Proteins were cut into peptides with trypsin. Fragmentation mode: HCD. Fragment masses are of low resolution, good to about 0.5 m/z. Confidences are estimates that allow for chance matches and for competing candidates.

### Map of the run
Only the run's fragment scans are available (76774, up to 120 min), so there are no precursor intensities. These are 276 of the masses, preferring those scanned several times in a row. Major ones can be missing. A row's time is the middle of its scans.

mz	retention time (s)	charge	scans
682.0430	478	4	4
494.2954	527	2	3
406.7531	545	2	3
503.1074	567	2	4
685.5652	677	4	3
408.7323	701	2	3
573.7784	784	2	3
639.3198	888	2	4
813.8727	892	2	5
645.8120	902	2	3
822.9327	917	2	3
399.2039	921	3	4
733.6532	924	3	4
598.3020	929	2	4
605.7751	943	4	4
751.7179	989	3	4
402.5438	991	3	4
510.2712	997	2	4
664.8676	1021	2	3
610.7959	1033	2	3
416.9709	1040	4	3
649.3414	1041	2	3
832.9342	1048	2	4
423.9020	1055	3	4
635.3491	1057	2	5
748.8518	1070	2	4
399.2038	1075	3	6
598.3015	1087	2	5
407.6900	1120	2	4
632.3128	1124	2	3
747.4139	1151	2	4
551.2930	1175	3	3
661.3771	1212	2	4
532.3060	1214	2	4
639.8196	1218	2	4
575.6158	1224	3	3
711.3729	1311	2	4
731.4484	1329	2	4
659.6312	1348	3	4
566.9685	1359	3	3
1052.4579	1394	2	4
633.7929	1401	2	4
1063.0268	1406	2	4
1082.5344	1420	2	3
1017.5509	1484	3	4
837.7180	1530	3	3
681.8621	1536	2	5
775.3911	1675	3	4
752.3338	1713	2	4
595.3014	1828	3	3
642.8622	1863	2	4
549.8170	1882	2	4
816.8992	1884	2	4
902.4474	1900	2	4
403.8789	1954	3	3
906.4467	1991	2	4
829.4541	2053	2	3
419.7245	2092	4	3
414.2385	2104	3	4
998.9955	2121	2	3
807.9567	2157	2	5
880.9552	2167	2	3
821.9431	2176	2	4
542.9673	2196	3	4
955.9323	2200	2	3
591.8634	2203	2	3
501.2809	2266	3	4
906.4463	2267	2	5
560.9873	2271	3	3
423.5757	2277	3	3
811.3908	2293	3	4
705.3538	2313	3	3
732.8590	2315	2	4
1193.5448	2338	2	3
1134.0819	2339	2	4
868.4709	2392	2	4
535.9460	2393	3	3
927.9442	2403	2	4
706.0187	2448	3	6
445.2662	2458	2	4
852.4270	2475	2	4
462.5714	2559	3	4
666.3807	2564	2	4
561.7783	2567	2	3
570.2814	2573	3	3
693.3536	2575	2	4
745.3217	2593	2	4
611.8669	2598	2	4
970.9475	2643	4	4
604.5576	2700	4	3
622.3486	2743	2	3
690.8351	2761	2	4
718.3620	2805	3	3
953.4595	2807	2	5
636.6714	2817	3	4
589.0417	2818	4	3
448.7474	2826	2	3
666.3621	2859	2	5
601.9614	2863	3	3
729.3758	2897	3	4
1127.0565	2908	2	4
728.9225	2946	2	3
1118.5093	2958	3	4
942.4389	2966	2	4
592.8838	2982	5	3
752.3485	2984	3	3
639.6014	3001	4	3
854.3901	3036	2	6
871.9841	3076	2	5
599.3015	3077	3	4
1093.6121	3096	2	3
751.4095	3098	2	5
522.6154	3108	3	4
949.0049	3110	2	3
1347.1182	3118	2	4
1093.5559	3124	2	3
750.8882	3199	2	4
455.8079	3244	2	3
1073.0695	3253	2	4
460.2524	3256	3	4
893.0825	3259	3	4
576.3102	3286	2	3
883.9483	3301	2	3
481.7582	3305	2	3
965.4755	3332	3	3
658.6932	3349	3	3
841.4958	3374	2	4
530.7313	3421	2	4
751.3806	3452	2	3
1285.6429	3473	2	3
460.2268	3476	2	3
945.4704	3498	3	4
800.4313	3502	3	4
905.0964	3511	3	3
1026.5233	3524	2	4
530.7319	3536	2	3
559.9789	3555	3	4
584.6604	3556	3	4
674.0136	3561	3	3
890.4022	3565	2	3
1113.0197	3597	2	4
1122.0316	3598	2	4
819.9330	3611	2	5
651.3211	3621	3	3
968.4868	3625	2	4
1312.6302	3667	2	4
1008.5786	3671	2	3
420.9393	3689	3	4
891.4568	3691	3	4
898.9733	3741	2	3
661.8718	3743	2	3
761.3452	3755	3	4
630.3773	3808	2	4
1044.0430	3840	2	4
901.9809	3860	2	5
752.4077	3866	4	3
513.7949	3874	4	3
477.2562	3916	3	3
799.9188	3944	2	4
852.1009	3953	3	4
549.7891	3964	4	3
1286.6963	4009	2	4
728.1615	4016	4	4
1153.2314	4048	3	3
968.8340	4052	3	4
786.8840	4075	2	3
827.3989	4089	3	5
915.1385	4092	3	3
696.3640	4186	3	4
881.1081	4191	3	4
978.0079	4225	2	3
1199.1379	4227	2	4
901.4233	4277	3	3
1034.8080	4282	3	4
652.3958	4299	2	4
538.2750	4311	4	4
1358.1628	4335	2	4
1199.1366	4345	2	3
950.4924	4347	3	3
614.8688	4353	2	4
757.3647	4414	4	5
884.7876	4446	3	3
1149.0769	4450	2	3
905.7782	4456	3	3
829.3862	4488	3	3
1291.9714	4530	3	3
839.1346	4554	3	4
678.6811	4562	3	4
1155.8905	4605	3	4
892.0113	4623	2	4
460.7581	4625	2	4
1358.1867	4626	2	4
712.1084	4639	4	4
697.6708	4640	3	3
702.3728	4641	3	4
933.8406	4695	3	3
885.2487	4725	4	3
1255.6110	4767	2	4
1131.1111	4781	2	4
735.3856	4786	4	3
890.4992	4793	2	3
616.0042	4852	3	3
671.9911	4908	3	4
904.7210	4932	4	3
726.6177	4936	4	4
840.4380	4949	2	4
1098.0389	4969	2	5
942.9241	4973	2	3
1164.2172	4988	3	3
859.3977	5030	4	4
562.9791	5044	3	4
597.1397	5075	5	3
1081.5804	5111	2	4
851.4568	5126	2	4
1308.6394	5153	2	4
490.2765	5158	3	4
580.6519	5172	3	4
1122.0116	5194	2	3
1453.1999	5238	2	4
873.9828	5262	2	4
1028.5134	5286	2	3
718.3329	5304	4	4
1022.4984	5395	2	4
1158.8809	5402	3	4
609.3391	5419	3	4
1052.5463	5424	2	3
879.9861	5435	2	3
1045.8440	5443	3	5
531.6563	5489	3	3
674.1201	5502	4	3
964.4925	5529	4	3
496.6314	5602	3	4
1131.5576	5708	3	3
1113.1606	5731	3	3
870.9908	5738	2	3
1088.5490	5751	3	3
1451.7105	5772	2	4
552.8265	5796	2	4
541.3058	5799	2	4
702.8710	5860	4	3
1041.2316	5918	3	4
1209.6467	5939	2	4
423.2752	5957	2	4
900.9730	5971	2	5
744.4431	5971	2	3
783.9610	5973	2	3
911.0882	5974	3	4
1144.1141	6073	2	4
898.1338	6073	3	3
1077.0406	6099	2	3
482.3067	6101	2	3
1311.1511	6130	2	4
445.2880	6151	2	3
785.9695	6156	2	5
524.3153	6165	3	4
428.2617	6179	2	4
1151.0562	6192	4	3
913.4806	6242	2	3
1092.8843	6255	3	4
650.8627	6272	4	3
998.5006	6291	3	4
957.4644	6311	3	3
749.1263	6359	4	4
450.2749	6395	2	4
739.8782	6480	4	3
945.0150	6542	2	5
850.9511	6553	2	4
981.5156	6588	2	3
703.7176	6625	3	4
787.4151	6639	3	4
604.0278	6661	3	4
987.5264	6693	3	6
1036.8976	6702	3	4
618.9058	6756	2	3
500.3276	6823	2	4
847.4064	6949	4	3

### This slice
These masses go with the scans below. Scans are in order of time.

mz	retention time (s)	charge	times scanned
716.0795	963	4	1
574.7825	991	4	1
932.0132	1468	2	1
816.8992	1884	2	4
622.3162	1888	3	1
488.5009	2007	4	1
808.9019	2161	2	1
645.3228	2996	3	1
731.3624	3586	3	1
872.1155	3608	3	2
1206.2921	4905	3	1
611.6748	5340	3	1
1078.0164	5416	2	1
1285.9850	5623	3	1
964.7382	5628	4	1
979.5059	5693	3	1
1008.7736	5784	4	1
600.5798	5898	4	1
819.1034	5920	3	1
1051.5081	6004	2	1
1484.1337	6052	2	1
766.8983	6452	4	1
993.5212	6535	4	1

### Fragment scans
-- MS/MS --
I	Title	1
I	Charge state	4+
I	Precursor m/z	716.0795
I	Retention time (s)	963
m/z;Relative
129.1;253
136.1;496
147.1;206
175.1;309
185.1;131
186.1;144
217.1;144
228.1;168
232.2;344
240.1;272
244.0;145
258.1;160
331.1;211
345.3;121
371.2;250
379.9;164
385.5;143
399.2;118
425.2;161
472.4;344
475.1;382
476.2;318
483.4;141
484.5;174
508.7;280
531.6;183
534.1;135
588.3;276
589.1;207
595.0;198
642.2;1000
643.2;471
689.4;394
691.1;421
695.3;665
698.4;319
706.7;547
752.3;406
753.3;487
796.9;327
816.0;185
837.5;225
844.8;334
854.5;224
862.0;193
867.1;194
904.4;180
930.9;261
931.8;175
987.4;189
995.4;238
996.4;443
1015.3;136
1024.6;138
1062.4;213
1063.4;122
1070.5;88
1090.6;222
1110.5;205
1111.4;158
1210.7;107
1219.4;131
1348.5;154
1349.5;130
Annotated peaks: a1 or y1-H2O at 129.1 | immonium Y at 136.1 | y1 at 147.1 | a2 at 186.1 | b6^2+ at 345.3 | b4 at 425.2 | y8^2+ at 483.4 | y14^3+ or y9^2+ at 531.6 | b5 at 588.3 | b6 at 689.4 | y13^2+ at 753.3 | y14^2+ at 796.9 | y16^2+ at 904.4 | b9 at 996.4 | y9 at 1062.4 | y9 M+1 at 1063.4
Ranked matches:
  RGPNYTSGYGTNSELSNPSETESERK via the M+1 peak, probability 0.75
  RGPNYTSGYGTN(+0.98)SELSNPSETESERK, probability 0.15
Either deamidation, or the instrument picked a heavier isotope.

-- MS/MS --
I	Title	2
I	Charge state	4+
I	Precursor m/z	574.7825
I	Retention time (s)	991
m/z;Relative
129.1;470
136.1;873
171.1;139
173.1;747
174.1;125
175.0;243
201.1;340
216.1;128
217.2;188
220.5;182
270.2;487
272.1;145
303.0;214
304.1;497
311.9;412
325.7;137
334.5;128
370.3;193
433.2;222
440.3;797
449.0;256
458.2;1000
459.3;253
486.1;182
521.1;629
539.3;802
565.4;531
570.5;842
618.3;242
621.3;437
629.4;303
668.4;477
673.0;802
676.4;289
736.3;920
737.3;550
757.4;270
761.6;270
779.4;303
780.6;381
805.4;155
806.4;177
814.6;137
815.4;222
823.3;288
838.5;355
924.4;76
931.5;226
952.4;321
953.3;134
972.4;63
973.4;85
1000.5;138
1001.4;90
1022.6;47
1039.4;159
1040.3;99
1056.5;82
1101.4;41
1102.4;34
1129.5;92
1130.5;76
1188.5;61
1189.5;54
Annotated peaks: a2 at 173.1 | y1 at 175.0 | b2 at 201.1 | a3 at 270.2 | y4^2+ at 272.1 | y14^3+ or y9^2+ at 521.1 | precursor-H2O^4+ at 570.5 | b5 at 621.3 | b12-H2O^2+ at 668.4 | b6 at 736.3 | y14^2+ at 780.6 | b7-H2O at 805.4 | b7-NH3 at 806.4 | b7 at 823.3 | y15^2+ at 838.5 | y16^2+ at 931.5 | y17^2+ at 1000.5 | y9-H2O at 1022.6 | y18-H2O^2+ at 1039.4
Ranked matches:
  SLPHWN(+0.98)SQSSMPSTPDLRVR, probability 0.99

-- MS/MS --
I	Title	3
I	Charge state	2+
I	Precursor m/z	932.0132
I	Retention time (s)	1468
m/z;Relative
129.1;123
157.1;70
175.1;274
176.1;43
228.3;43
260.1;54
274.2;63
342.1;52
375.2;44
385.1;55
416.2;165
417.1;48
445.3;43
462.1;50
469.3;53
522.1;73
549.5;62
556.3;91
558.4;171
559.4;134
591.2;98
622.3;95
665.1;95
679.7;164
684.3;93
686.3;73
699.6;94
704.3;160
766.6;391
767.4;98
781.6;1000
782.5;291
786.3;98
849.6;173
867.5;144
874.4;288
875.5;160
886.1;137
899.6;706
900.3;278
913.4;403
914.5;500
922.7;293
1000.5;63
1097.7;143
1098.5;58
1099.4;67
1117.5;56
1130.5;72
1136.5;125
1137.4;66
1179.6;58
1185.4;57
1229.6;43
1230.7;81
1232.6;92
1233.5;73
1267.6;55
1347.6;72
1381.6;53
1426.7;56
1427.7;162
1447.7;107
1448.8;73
Annotated peaks: y1-H2O at 157.1 | y1 at 175.1 | y3 at 416.2 | y3 M+1 at 417.1 | b4 at 469.3 | y7 at 786.3 | y8 at 899.6 | y10 at 1099.4 | b14 at 1447.7 | b14 M+1 at 1448.8
Ranked matches:
  VVNRHGTISLTGPDLQR, probability 0.90

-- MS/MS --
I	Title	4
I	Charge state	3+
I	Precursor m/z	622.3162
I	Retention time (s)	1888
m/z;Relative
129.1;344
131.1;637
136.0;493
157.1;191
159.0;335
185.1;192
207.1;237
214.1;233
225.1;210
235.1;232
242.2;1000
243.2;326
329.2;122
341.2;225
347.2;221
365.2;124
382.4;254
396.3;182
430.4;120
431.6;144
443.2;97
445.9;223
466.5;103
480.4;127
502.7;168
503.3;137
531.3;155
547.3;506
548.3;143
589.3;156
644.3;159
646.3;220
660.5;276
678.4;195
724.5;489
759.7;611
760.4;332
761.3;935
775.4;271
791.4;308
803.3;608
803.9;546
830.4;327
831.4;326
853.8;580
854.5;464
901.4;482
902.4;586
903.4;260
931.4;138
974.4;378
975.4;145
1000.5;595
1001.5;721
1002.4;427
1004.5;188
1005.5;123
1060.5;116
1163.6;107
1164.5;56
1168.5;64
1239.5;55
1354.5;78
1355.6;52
Annotated peaks: a2 at 131.1 | immonium Y at 136.0 | y1-H2O at 157.1 | b2 at 159.0 | b3-H2O at 242.2 | b4-H2O at 329.2 | b4 at 347.2 | y8-H2O^2+ at 443.2 | y5 at 547.3 | y5 M+1 at 548.3 | y6 at 646.3 | y11^2+ at 660.5 | y12^2+ at 724.5 | y13^2+ at 759.7 | y7 at 775.4 | y14^2+ at 803.3 | y15^2+ at 853.8 | y10 at 1163.6 | y10 M+1 at 1164.5
Ranked matches:
  SATSAQRPYQEVGAMIR, probability 0.99

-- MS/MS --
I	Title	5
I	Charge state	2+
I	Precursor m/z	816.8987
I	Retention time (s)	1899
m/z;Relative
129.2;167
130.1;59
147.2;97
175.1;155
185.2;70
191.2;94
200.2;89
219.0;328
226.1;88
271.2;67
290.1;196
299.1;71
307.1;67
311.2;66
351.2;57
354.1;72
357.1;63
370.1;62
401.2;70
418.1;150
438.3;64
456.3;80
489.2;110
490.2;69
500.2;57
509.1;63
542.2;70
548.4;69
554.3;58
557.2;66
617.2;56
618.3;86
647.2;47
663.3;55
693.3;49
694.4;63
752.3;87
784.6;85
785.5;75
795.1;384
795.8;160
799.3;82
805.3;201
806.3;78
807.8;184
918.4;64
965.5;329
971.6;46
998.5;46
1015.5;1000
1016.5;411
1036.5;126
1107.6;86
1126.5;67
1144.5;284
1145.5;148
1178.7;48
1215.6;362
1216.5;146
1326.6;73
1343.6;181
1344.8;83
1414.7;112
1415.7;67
Annotated peaks: y1 at 175.1 | a2 at 191.2 | b2 at 219.0 | b3 at 290.1 | b4-NH3 at 401.2 | b4 at 418.1 | b5 at 489.2 | y4-H2O at 500.2 | b6 at 618.3 | y5 at 647.2 | y12-H2O^2+ at 663.3 | y7 at 805.3 | y7 M+1 at 806.3 | precursor-H2O^2+ at 807.8 | y8 at 918.4 | y9-NH3 at 998.5 | y9 at 1015.5 | y9 M+1 at 1016.5 | y10-H2O at 1126.5 | y10 at 1144.5 | y10 M+1 at 1145.5 | y11 at 1215.6 | b12 at 1216.5 | y12-NH3 at 1326.6 | y12 at 1343.6 | y12 M+1 at 1344.8 | y13 at 1414.7 | y13 M+1 at 1415.7
Ranked matches:
  M(+15.99)AAQAEPIGTETLER, probability 0.99

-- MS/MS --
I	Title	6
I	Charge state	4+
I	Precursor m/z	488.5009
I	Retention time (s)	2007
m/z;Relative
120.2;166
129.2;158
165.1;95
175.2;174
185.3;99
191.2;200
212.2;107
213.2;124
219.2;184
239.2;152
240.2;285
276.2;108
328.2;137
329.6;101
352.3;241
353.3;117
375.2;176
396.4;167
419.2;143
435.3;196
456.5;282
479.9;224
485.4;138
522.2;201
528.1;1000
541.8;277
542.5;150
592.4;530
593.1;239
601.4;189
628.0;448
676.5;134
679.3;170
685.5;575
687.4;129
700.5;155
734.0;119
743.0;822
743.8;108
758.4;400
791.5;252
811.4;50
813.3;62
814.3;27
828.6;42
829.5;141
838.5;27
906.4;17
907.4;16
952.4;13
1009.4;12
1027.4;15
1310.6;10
Annotated peaks: b2^2+ at 129.2 | y1 at 175.2 | b2-H2O at 239.2 | b2-NH3 at 240.2 | b3-H2O at 352.3 | y10^3+ at 419.2 | y3 or b8^2+ at 435.3 | y7^2+ at 485.4 | y13^3+ at 528.1 | y8^2+ at 541.8 | y9^2+ at 592.4 | y10^2+ at 628.0 | y5 or y11-H2O^2+ at 676.5 | b6-H2O at 679.3 | y11^2+ at 685.5 | y12-H2O^2+ at 734.0 | y12^2+ at 743.0 | b13^2+ at 758.4 | y13^2+ at 791.5 | y6 at 813.3 | y6 M+1 at 814.3
Ranked matches:
  QQLPDDATLRHQIMER, probability 0.99

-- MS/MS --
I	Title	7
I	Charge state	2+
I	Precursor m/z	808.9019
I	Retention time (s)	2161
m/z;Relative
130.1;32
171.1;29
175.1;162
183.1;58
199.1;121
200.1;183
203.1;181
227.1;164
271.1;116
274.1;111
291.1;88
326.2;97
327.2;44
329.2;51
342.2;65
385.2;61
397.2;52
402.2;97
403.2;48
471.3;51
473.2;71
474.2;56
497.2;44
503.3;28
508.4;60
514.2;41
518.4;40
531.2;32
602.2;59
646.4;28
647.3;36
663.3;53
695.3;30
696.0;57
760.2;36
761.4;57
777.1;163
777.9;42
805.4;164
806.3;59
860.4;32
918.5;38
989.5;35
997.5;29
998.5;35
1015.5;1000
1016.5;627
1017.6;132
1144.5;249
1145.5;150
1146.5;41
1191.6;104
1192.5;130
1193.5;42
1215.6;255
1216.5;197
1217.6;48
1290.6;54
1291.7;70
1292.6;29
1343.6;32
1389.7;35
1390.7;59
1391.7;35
Compared with scan 5, this peptide measures about 15.99 Da lighter. The peaks in common include that scan's y5, y7, y8, y9, y10, y11 and y12. Moved by the same mass: scan 5's b2 to 203.1, b3 to 274.1, b4 to 402.2, b5 to 473.2, b6 to 602.2.
Annotated peaks: y1 or a2 at 175.1 | b2 at 203.1 | b3 at 274.1 | b4-NH3 at 385.2 | b4 at 402.2 | b5 at 473.2 | y9^2+ at 508.4 | y4 at 518.4 | b6 at 602.2 | y5 at 647.3 | y7 at 805.4 | y7 M+1 at 806.3 | y8 at 918.5 | y9-H2O at 997.5 | y9-NH3 at 998.5 | y9 at 1015.5 | y9 M+1 at 1016.5 | y10 at 1144.5 | y10 M+1 at 1145.5 | y11 at 1215.6 | y11 M+1 at 1216.5 | y12 at 1343.6
Ranked matches:
  MAAQAEPIGTETLER, probability 0.99

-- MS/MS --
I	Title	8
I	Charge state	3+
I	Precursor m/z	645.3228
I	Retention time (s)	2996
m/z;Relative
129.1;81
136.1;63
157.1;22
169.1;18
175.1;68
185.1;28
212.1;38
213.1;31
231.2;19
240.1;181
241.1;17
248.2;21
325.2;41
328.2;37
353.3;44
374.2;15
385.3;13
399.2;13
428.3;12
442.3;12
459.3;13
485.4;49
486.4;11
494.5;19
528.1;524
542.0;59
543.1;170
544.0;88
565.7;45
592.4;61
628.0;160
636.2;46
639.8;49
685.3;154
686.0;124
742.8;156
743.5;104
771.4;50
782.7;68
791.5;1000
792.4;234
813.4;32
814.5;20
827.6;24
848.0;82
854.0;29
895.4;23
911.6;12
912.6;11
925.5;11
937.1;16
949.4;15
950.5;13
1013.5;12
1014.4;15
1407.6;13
Compared with scan 6, the neutral mass is about 17.03 Da lighter. The peaks in common include that scan's y6, y7^2+, y8^2+, y9^2+, y10^2+, y12^2+, y13^2+ and y13^3+.
Annotated peaks: y1-H2O at 157.1 | y1 at 175.1 | a2 at 212.1 | b2 at 240.1 | a3 at 325.2 | b3 at 353.3 | y7^2+ at 485.4 | y13^3+ at 528.1 | y8^2+ at 542.0 | y14^3+ at 565.7 | y9^2+ at 592.4 | y10^2+ at 628.0 | y12^2+ at 742.8 | y13-H2O^2+ at 782.7 | y13^2+ at 791.5 | y6 at 813.4 | y6 M+1 at 814.5 | y14^2+ at 848.0
Ranked matches:
  (-17.03)-QQLPDDATLRHQIMER, probability 0.99

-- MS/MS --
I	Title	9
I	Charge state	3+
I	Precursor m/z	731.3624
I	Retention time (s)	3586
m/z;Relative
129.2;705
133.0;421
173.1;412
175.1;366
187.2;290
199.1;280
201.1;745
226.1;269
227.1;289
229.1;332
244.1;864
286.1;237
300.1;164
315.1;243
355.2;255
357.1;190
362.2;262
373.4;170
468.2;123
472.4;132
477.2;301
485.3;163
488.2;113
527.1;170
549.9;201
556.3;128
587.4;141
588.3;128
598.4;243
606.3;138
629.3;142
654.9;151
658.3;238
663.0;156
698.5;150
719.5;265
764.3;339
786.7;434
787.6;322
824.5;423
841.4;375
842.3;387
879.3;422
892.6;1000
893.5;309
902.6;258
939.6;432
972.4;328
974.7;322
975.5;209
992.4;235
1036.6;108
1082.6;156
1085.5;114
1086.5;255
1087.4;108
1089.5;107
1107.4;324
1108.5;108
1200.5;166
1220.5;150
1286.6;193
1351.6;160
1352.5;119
Annotated peaks: b2 at 244.1 | b3 at 315.1 | b4-NH3 at 355.2 | y3 at 362.2 | b5-NH3 at 468.2 | y4 at 477.2 | b5 at 485.3 | y5 at 606.3 | y7 at 764.3 | b8 at 841.4 | y8 at 879.3 | y17^2+ at 939.6 | b9 at 972.4 | y18^2+ at 974.7 | y9 at 992.4 | b10 at 1085.5 | y10-H2O at 1089.5 | y10 at 1107.4 | y10 M+1 at 1108.5 | b11 at 1200.5 | y11 at 1220.5 | y12 at 1351.6 | y12 M+1 at 1352.5
Ranked matches:
  DQAGIDKIMIDLDGTEN(+0.98)KSK, probability 0.98

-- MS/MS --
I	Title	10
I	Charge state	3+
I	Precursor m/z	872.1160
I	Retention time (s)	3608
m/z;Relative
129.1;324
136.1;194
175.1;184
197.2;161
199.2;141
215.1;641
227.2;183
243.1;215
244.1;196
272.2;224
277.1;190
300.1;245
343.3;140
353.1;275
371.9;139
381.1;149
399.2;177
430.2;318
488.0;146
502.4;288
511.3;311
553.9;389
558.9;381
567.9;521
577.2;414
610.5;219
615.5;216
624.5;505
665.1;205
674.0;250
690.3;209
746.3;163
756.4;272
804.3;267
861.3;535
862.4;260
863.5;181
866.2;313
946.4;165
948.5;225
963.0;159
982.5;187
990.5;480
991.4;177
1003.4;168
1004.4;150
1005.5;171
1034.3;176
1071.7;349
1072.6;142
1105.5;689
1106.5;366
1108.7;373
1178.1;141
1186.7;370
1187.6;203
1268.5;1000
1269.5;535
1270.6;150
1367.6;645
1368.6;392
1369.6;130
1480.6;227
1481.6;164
Annotated peaks: immonium Y at 136.1 | y1 at 175.1 | a2 at 215.1 | b2 at 243.1 | y2 at 272.2 | b3 at 300.1 | y3 at 343.3 | b4-H2O at 381.1 | b4 at 399.2 | y4 at 430.2 | b9^2+ at 511.3 | b10^2+ at 567.9 | y5 at 577.2 | b11-H2O^2+ at 615.5 | b11^2+ at 624.5 | b12^2+ at 674.0 | y6 at 690.3 | b13-H2O^2+ at 746.3 | b7 at 756.4 | y8 at 861.3 | y8 M+1 at 862.4 | b17^2+ at 963.0 | y9 at 990.5 | y9 M+1 at 991.4 | b9-H2O at 1003.4 | y10 at 1105.5 | y10 M+1 at 1106.5 | y19^2+ at 1108.7 | y21-NH3^2+ or y21-H2O^2+ at 1178.1 | y21^2+ at 1186.7 | y11 at 1268.5 | y11 M+1 at 1269.5 | y12 at 1367.6 | y12 M+1 at 1368.6 | y13 at 1480.6 | y13 M+1 at 1481.6
Ranked matches:
  ELGVNQDKHLIVYDEGNLFSAPR, probability 0.99

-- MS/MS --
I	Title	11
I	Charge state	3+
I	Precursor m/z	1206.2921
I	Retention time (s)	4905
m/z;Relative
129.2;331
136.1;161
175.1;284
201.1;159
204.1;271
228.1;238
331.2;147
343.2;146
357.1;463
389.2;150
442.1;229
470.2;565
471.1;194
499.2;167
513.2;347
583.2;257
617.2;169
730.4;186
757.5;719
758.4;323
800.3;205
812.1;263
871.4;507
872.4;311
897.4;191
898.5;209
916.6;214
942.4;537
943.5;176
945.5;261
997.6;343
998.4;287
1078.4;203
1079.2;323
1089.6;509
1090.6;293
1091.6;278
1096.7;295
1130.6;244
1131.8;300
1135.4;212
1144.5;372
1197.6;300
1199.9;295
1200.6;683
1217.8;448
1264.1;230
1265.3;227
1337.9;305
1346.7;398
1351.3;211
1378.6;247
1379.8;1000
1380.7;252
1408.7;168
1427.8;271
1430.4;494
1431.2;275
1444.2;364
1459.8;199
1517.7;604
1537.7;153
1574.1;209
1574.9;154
Annotated peaks: none
Ranked matches: not identified

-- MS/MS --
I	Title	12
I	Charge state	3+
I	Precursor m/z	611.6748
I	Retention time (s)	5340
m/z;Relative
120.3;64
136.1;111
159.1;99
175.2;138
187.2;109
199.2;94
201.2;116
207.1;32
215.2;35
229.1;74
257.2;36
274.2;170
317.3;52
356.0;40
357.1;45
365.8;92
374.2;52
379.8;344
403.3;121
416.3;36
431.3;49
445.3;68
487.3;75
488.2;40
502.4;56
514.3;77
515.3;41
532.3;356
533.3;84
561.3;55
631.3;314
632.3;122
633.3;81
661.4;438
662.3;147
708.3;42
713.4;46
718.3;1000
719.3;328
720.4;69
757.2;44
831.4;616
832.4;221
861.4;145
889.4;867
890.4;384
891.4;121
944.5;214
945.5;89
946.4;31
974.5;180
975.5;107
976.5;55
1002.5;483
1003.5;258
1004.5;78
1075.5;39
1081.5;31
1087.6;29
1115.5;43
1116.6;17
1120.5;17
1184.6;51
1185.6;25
Annotated peaks: y1 at 175.2 | y2-NH3 at 257.2 | y2 at 274.2 | b6^2+ at 379.8 | y3 at 403.3 | y7^2+ at 416.3 | b7^2+ at 445.3 | b4 at 514.3 | y4 at 532.3 | y4 M+1 at 533.3 | y5 at 631.3 | y5 M+1 at 632.3 | b5 at 661.4 | b5 M+1 at 662.3 | y6 at 718.3 | y6 M+1 at 719.3 | y7 at 831.4 | y7 M+1 at 832.4 | a7 at 861.4 | b7 at 889.4 | b7 M+1 at 890.4 | y8 at 944.5 | y8 M+1 at 945.5 | a8 at 974.5 | b8 at 1002.5 | b8 M+1 at 1003.5 | y9 at 1075.5 | b9 at 1115.5 | b9 M+1 at 1116.6 | b10-H2O at 1184.6
Ranked matches:
  LRIMFPMIISVEEVR, probability 0.99

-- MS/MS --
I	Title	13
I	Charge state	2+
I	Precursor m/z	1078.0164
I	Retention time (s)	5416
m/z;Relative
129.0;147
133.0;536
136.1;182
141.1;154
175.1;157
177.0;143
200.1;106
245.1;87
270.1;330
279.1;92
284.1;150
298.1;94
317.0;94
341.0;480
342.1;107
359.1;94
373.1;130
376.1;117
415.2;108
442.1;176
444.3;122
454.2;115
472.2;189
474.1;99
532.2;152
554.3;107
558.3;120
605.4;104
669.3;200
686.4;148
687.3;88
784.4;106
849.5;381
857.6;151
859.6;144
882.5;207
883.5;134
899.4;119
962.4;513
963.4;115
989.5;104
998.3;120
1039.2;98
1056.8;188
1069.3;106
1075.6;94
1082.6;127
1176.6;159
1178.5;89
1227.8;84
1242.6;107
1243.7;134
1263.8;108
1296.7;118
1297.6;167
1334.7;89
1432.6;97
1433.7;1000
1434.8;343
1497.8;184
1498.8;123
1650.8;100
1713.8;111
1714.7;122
Annotated peaks: b1 at 141.1 | y1 at 175.1 | b2 at 270.1 | b3 at 341.0 | b4 at 442.1 | y4 at 532.2 | y5 at 669.3 | b6 at 686.4 | y6 at 784.4 | y14^2+ at 857.6 | y7 at 899.4 | y8 at 998.3 | precursor-H2O^2+ at 1069.3 | y10 at 1242.6 | y14 at 1713.8 | y14 M+1 at 1714.7
Ranked matches:
  (+43.01)-PEATPFQVMIVDDHPLM(+15.99)R, probability 0.85

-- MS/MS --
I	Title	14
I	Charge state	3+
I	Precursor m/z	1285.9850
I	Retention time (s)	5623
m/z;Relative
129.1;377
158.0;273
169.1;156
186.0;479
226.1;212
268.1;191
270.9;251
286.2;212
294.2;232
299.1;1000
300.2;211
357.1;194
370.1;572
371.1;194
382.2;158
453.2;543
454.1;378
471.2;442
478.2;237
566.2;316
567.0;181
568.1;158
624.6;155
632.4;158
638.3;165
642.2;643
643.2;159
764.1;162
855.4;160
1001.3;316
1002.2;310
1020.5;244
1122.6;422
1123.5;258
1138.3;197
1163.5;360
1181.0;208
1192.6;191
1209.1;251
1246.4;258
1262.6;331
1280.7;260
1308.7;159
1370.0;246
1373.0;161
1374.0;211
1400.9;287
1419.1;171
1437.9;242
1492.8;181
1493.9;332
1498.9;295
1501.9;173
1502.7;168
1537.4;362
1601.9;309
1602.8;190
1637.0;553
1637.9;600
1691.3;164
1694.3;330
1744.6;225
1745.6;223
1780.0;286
Annotated peaks: y1-H2O at 129.1 | a2 at 158.0 | b2-NH3 at 169.1 | b2 at 186.0 | y2 at 294.2 | b3 at 299.1 | b4 at 370.1 | b4 M+1 at 371.1 | b5-H2O at 453.2 | b5 at 471.2 | y4 at 478.2 | b6-H2O at 566.2 | b7-NH3 at 638.3 | y18^2+ at 1001.3 | y9 at 1020.5 | y20^2+ at 1122.6 | y11 at 1262.6 | y24^2+ at 1308.7 | y25^2+ at 1373.0 | b27^2+ at 1419.1 | y26^2+ at 1437.9 | y27-H2O^2+ at 1492.8 | y27^2+ at 1501.9 | y28^2+ at 1537.4 | y14 at 1602.8 | y30^2+ at 1637.0
Ranked matches:
  NALATIAQAQEESLGDN(+0.98)KPADDLLNLEGVDRDLAFK, probability 0.50
  NALATIAQAQEESLGDNKPADDLLN(+0.98)LEGVDRDLAFK, probability 0.30
The site of the modification is ambiguous.

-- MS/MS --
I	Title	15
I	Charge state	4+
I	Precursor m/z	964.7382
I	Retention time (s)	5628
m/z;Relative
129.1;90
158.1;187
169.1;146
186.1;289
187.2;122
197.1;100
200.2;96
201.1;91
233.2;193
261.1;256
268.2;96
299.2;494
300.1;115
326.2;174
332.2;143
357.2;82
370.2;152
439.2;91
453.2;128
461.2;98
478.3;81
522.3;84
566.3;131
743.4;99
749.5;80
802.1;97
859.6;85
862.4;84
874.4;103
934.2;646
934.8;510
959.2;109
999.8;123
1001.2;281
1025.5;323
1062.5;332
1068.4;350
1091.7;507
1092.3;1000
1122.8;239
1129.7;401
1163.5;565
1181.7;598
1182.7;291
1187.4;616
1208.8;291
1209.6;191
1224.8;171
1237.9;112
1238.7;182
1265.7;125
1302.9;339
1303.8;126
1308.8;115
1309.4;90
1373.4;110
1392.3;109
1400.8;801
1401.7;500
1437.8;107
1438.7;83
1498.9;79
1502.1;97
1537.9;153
Annotated peaks: y1-H2O at 129.1 | a2 at 158.1 | b2-NH3 at 169.1 | b2 at 186.1 | b3 at 299.2 | b4 at 370.2 | b5-H2O at 453.2 | y4-NH3 at 461.2 | y4 at 478.3 | b6-H2O at 566.3 | y6 at 749.5 | y14^2+ at 802.1 | y15^2+ at 859.6 | y26^3+ at 959.2 | y18^2+ at 1001.2 | y28^3+ at 1025.5 | y30^3+ at 1091.7 | y20^2+ at 1122.8 | y31^3+ at 1129.7 | y22^2+ at 1208.8 | y24^2+ at 1308.8 | y25^2+ at 1373.4 | y26^2+ at 1437.8 | y27^2+ at 1502.1
Ranked matches:
  NALATIAQAQEESLGDN(+0.98)KPADDLLNLEGVDRDLAFK, probability 0.60
  NALATIAQAQEESLGDNKPADDLLN(+0.98)LEGVDRDLAFK, probability 0.15
The site of the modification is ambiguous.

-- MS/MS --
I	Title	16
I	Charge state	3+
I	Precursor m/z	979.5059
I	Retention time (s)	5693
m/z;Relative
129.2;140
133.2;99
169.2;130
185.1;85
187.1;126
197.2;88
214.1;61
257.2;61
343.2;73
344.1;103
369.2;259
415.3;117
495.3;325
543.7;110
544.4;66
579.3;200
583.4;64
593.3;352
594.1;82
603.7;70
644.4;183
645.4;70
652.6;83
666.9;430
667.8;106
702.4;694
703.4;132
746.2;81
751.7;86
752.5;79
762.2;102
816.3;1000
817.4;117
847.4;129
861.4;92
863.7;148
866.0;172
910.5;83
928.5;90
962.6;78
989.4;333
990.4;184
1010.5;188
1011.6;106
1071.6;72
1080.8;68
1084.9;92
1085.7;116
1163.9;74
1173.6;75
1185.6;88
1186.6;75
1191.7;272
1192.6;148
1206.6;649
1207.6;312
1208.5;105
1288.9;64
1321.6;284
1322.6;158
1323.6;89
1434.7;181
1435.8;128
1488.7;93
Annotated peaks: y3^2+ at 185.1 | y3 at 369.2 | b9^2+ at 495.3 | b10^2+ at 543.7 | y5 at 583.4 | b11^2+ at 593.3 | y10^2+ at 603.7 | b12^2+ at 666.9 | b13^2+ at 702.4 | b14^2+ at 751.7 | b7 at 762.2 | y7 at 847.4 | b8 at 861.4 | b16^2+ at 866.0 | b9 at 989.4 | b9 M+1 at 990.4 | y8 at 1010.5 | y8 M+1 at 1011.6 | b11 at 1185.6 | b11 M+1 at 1186.6 | y10 at 1206.6 | y10 M+1 at 1207.6 | y11 at 1321.6 | y11 M+1 at 1322.6 | y12 at 1434.7 | y12 M+1 at 1435.8
Ranked matches:
  (-17.03)-QAFHSAHVQPVFAVLDPVYTYTLPPR, probability 0.99

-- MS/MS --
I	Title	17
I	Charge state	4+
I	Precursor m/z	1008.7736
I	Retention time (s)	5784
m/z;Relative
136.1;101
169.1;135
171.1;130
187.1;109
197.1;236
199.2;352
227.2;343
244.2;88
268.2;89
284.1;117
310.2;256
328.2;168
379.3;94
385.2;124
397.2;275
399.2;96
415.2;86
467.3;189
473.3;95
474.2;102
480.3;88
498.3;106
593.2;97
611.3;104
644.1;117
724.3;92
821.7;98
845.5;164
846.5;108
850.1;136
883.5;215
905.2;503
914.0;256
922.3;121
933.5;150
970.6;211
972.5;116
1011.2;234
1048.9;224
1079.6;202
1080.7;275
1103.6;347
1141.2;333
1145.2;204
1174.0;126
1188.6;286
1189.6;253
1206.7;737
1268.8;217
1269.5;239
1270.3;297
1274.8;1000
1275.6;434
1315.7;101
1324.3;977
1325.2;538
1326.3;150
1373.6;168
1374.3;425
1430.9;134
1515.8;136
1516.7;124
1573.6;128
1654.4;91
Annotated peaks: immonium Y at 136.1 | a2 at 199.2 | b2 at 227.2 | b3-H2O at 310.2 | b3 at 328.2 | y3-H2O at 385.2 | b4-H2O at 397.2 | b4 at 415.2 | y8^2+ at 467.3 | y4 at 474.2 | b6-H2O at 593.2 | b6 at 611.3 | b7 at 724.3 | y14^2+ at 845.5 | y22^3+ at 850.1 | y15^2+ at 914.0 | y8 at 933.5 | y16^2+ at 970.6 | y27^3+ at 1011.2 | y18^2+ at 1080.7 | b21^2+ or y29^3+ at 1103.6 | y30^3+ at 1141.2 | y19^2+ at 1145.2 | y31^3+ at 1174.0 | y20^2+ at 1188.6 | y32^3+ at 1206.7 | y22^2+ at 1274.8 | y23^2+ at 1324.3 | y24^2+ or y12-NH3 at 1373.6 | y27^2+ at 1515.8 | y29^2+ at 1654.4
Ranked matches:
  LLTSPVLYNGNLVVGDSEGYLHWINVEDGRFVAQQK via the M+1 peak, probability 0.60
  LLTSPVLYDGNLVVGDSEGYLHWINVEDGRFVAQQK, probability 0.30
The evidence is split between these peptides.

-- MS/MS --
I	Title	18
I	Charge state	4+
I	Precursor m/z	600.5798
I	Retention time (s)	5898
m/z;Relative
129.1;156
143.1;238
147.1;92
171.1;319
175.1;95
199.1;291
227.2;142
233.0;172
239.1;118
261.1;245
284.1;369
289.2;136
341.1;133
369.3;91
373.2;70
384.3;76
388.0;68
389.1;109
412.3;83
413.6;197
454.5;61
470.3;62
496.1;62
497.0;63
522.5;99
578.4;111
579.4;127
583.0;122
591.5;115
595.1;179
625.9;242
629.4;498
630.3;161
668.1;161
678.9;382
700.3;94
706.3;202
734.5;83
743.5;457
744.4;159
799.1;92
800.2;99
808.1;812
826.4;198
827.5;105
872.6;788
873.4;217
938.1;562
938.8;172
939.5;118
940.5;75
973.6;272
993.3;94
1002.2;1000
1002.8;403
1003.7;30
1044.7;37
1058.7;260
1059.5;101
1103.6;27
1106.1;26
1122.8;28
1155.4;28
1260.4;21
Annotated peaks: a2 at 143.1 | b2 at 171.1 | y1 at 175.1 | b3 at 284.1 | y2 at 289.2 | a4 at 369.3 | y6^2+ at 388.0 | b5 at 454.5 | y12^3+ at 496.1 | b10^2+ or y8^2+ at 522.5 | y15^3+ at 625.9 | y10^2+ at 629.4 | y11^2+ or b13^2+ at 678.9 | y18^3+ at 706.3 | y12-H2O^2+ at 734.5 | y12^2+ at 743.5 | y13-H2O^2+ at 799.1 | y13^2+ at 808.1 | y14^2+ at 872.6 | y15^2+ at 938.1 | y16^2+ at 973.6 | y17^2+ at 1002.2 | y18^2+ at 1058.7 | y19-H2O^2+ at 1106.1
Ranked matches:
  IGIIGAMEEEVTLLRDKIENR, probability 0.99

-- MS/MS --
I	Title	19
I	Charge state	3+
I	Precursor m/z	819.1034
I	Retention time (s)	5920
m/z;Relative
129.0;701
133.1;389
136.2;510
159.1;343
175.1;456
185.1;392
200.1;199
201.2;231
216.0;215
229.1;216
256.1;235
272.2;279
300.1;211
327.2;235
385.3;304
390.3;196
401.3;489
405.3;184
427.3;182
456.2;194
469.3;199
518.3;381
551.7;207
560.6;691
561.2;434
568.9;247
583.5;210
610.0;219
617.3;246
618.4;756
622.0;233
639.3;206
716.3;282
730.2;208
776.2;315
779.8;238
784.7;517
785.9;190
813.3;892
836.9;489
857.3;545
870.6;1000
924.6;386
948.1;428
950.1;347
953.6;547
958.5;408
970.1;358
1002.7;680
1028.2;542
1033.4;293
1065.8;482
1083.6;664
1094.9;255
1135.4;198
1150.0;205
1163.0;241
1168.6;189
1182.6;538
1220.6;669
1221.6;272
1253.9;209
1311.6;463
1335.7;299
Annotated peaks: immonium Y at 136.2 | y1 at 175.1 | b2 or y3^2+ at 201.2 | b6^2+ at 390.3 | y3 at 401.3 | b10^2+ at 618.4 | y6 at 716.3 | y19^3+ at 776.2 | precursor-H2O^3+ at 813.3 | b14^2+ at 870.6 | y8 at 958.5 | b17^2+ at 1028.2 | y10 at 1220.6 | y10 M+1 at 1221.6 | y11 at 1335.7
Ranked matches:
  EAHRRELIDDYVELISDLIR, probability 0.90

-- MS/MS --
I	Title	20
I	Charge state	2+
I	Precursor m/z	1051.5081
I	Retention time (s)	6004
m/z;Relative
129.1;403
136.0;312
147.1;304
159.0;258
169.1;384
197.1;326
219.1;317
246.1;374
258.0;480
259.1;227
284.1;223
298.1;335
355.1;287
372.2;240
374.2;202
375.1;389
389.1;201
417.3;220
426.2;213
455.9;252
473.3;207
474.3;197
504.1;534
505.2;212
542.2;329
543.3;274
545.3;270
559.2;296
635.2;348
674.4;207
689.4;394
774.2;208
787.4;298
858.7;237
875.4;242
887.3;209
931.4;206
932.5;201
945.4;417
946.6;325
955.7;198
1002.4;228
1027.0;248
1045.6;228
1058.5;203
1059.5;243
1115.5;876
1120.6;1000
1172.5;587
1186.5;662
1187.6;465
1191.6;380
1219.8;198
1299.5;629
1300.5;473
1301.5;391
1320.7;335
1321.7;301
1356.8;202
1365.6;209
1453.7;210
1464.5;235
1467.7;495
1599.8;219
Annotated peaks: y1-H2O at 129.1 | y1 at 147.1 | immonium W at 159.0 | a2 at 219.1 | y2 at 246.1 | b3 at 375.1 | b4 at 504.1 | b4 M+1 at 505.2 | y4 at 545.3 | b5 at 635.2 | y5 at 674.4 | y6 at 787.4 | y9 at 1120.6 | y10 at 1191.6 | y11 at 1320.7 | y11 M+1 at 1321.7 | y12 at 1467.7
Ranked matches:
  DMQEMFEAPVHLELWVK, probability 0.99

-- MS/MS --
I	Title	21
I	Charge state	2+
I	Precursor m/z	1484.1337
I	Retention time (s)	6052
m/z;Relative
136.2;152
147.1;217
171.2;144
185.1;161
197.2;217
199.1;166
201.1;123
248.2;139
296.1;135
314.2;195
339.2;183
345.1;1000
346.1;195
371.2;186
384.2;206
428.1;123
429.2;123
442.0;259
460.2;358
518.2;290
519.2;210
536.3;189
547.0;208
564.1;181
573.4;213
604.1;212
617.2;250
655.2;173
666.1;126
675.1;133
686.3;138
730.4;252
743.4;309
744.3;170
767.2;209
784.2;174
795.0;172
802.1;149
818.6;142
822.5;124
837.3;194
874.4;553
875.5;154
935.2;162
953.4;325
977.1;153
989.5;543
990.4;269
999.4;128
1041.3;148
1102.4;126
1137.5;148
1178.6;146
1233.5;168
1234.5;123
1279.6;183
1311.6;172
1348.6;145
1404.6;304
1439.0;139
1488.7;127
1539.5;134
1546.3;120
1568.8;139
Annotated peaks: y1 at 147.1 | y2 at 248.2 | y3 at 345.1 | y4 at 460.2 | a6 at 536.3 | b6 at 564.1 | y5 at 573.4 | y6 at 686.3 | y7 at 743.4 | y7 M+1 at 744.3 | b8-NH3 at 767.2 | b8 at 784.2 | y8 at 874.4 | y8 M+1 at 875.5 | b10-NH3 at 953.4 | y9 at 989.5 | y9 M+1 at 990.4 | y18^2+ at 999.4 | b11 at 1041.3 | y11 at 1233.5 | y11 M+1 at 1234.5 | y13 at 1404.6
Ranked matches:
  GGDGNYGYN(+0.98)AATEEYGNMIDMGILDPTK, probability 0.55
  GGDGNYGYNAATEEYGN(+0.98)MIDMGILDPTK, probability 0.30
  GGDGN(+0.98)YGYNAATEEYGNMIDMGILDPTK, probability 0.05
The site of the modification is ambiguous.

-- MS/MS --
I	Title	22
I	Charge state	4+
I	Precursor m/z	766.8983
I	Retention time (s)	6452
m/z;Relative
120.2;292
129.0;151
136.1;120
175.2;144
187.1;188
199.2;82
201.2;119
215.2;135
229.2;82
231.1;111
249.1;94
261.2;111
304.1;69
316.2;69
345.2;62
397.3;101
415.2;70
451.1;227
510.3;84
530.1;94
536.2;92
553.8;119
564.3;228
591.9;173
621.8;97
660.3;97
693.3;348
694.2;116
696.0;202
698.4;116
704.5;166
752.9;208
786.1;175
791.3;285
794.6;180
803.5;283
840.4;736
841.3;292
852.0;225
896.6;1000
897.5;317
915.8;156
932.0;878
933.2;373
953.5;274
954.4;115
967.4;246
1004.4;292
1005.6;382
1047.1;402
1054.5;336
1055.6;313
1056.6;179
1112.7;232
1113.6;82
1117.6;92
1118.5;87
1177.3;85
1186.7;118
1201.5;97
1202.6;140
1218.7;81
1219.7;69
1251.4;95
Annotated peaks: immonium F at 120.2 | a1 at 129.0 | immonium Y at 136.1 | y1 at 175.2 | y2 at 304.1 | b3-H2O at 415.2 | y3 at 451.1 | y4 at 564.3 | y5 at 693.3 | y5 M+1 at 694.2 | y6 at 840.4 | y6 M+1 at 841.3 | b17^2+ at 896.6 | y7 at 953.5 | y7 M+1 at 954.4 | y8 at 1054.5 | b22^2+ at 1186.7 | y9 at 1201.5 | y22^2+ at 1202.6
Ranked matches:
  RLYNDK(+43.01)VIAGFAGGTADAFTLFELFER, probability 0.40
  (+43.01)-RLYNDKVIAGFAGGTADAFTLFELFER, probability 0.10
The site of the modification is ambiguous.

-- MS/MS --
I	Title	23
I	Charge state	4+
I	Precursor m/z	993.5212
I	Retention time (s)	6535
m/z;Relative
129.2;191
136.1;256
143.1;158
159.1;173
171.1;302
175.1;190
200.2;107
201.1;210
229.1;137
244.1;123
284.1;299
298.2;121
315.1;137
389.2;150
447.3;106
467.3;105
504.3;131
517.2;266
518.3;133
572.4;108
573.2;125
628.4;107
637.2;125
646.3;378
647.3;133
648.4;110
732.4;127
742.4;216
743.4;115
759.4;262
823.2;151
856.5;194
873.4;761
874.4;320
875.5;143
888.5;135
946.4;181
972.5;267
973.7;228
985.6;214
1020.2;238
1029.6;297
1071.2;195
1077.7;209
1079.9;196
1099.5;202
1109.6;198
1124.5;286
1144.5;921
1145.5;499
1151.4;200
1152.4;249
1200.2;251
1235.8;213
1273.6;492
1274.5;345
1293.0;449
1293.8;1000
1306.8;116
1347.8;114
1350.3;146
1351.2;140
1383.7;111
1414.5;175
Annotated peaks: immonium Y at 136.1 | a2 at 143.1 | b2 at 171.1 | y1 at 175.1 | b3 at 284.1 | y3 at 389.2 | b4 at 447.3 | b5 at 504.3 | y4 at 517.2 | y5 at 646.3 | y5 M+1 at 647.3 | b7 at 732.4 | y6-NH3 at 742.4 | y6-NH3 M+1 at 743.4 | y6 at 759.4 | y7 at 873.4 | y7 M+1 at 874.4 | y8 at 972.5 | b17^2+ at 985.6 | y9 at 1029.6 | y10 at 1144.5 | y10 M+1 at 1145.5 | b31^3+ at 1152.4 | b21^2+ at 1200.2 | b22^2+ at 1235.8 | y11 at 1273.6 | y11 M+1 at 1274.5 | b23^2+ at 1293.0 | b25^2+ at 1414.5
Ranked matches:
  VALYGIDYLMKDKLAQFTSLQADLEN(+0.98)GVNLEQTIR, probability 0.90
  VALYGIDYLMKDKLAQFTSLQADLENGVNLEQTIR via the M+1 peak, probability 0.05

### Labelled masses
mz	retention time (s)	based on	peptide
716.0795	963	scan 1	RGPNYTSGYGTNSELSNPSETESERK via the M+1 peak (uncertain)
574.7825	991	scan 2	SLPHWN(+0.98)SQSSMPSTPDLRVR
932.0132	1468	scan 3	VVNRHGTISLTGPDLQR
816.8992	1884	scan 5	M(+15.99)AAQAEPIGTETLER
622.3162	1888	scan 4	SATSAQRPYQEVGAMIR
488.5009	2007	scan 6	QQLPDDATLRHQIMER
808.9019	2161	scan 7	MAAQAEPIGTETLER
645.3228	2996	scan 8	(-17.03)-QQLPDDATLRHQIMER
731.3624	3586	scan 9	DQAGIDKIMIDLDGTEN(+0.98)KSK
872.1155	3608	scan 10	ELGVNQDKHLIVYDEGNLFSAPR
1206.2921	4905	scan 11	not assigned
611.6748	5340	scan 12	LRIMFPMIISVEEVR
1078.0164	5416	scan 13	(+43.01)-PEATPFQVMIVDDHPLM(+15.99)R
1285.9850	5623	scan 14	NALATIAQAQEESLGDN(+0.98)KPADDLLNLEGVDRDLAFK (only a guess)
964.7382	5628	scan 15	NALATIAQAQEESLGDN(+0.98)KPADDLLNLEGVDRDLAFK (uncertain)
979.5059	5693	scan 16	(-17.03)-QAFHSAHVQPVFAVLDPVYTYTLPPR
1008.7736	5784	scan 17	LLTSPVLYNGNLVVGDSEGYLHWINVEDGRFVAQQK via the M+1 peak (uncertain)
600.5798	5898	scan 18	IGIIGAMEEEVTLLRDKIENR
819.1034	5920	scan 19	EAHRRELIDDYVELISDLIR
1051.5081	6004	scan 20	DMQEMFEAPVHLELWVK
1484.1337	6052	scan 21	GGDGNYGYN(+0.98)AATEEYGNMIDMGILDPTK (site uncertain)
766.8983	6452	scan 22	RLYNDK(+43.01)VIAGFAGGTADAFTLFELFER (only a guess)
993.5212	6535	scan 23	VALYGIDYLMKDKLAQFTSLQADLEN(+0.98)GVNLEQTIR (modification uncertain)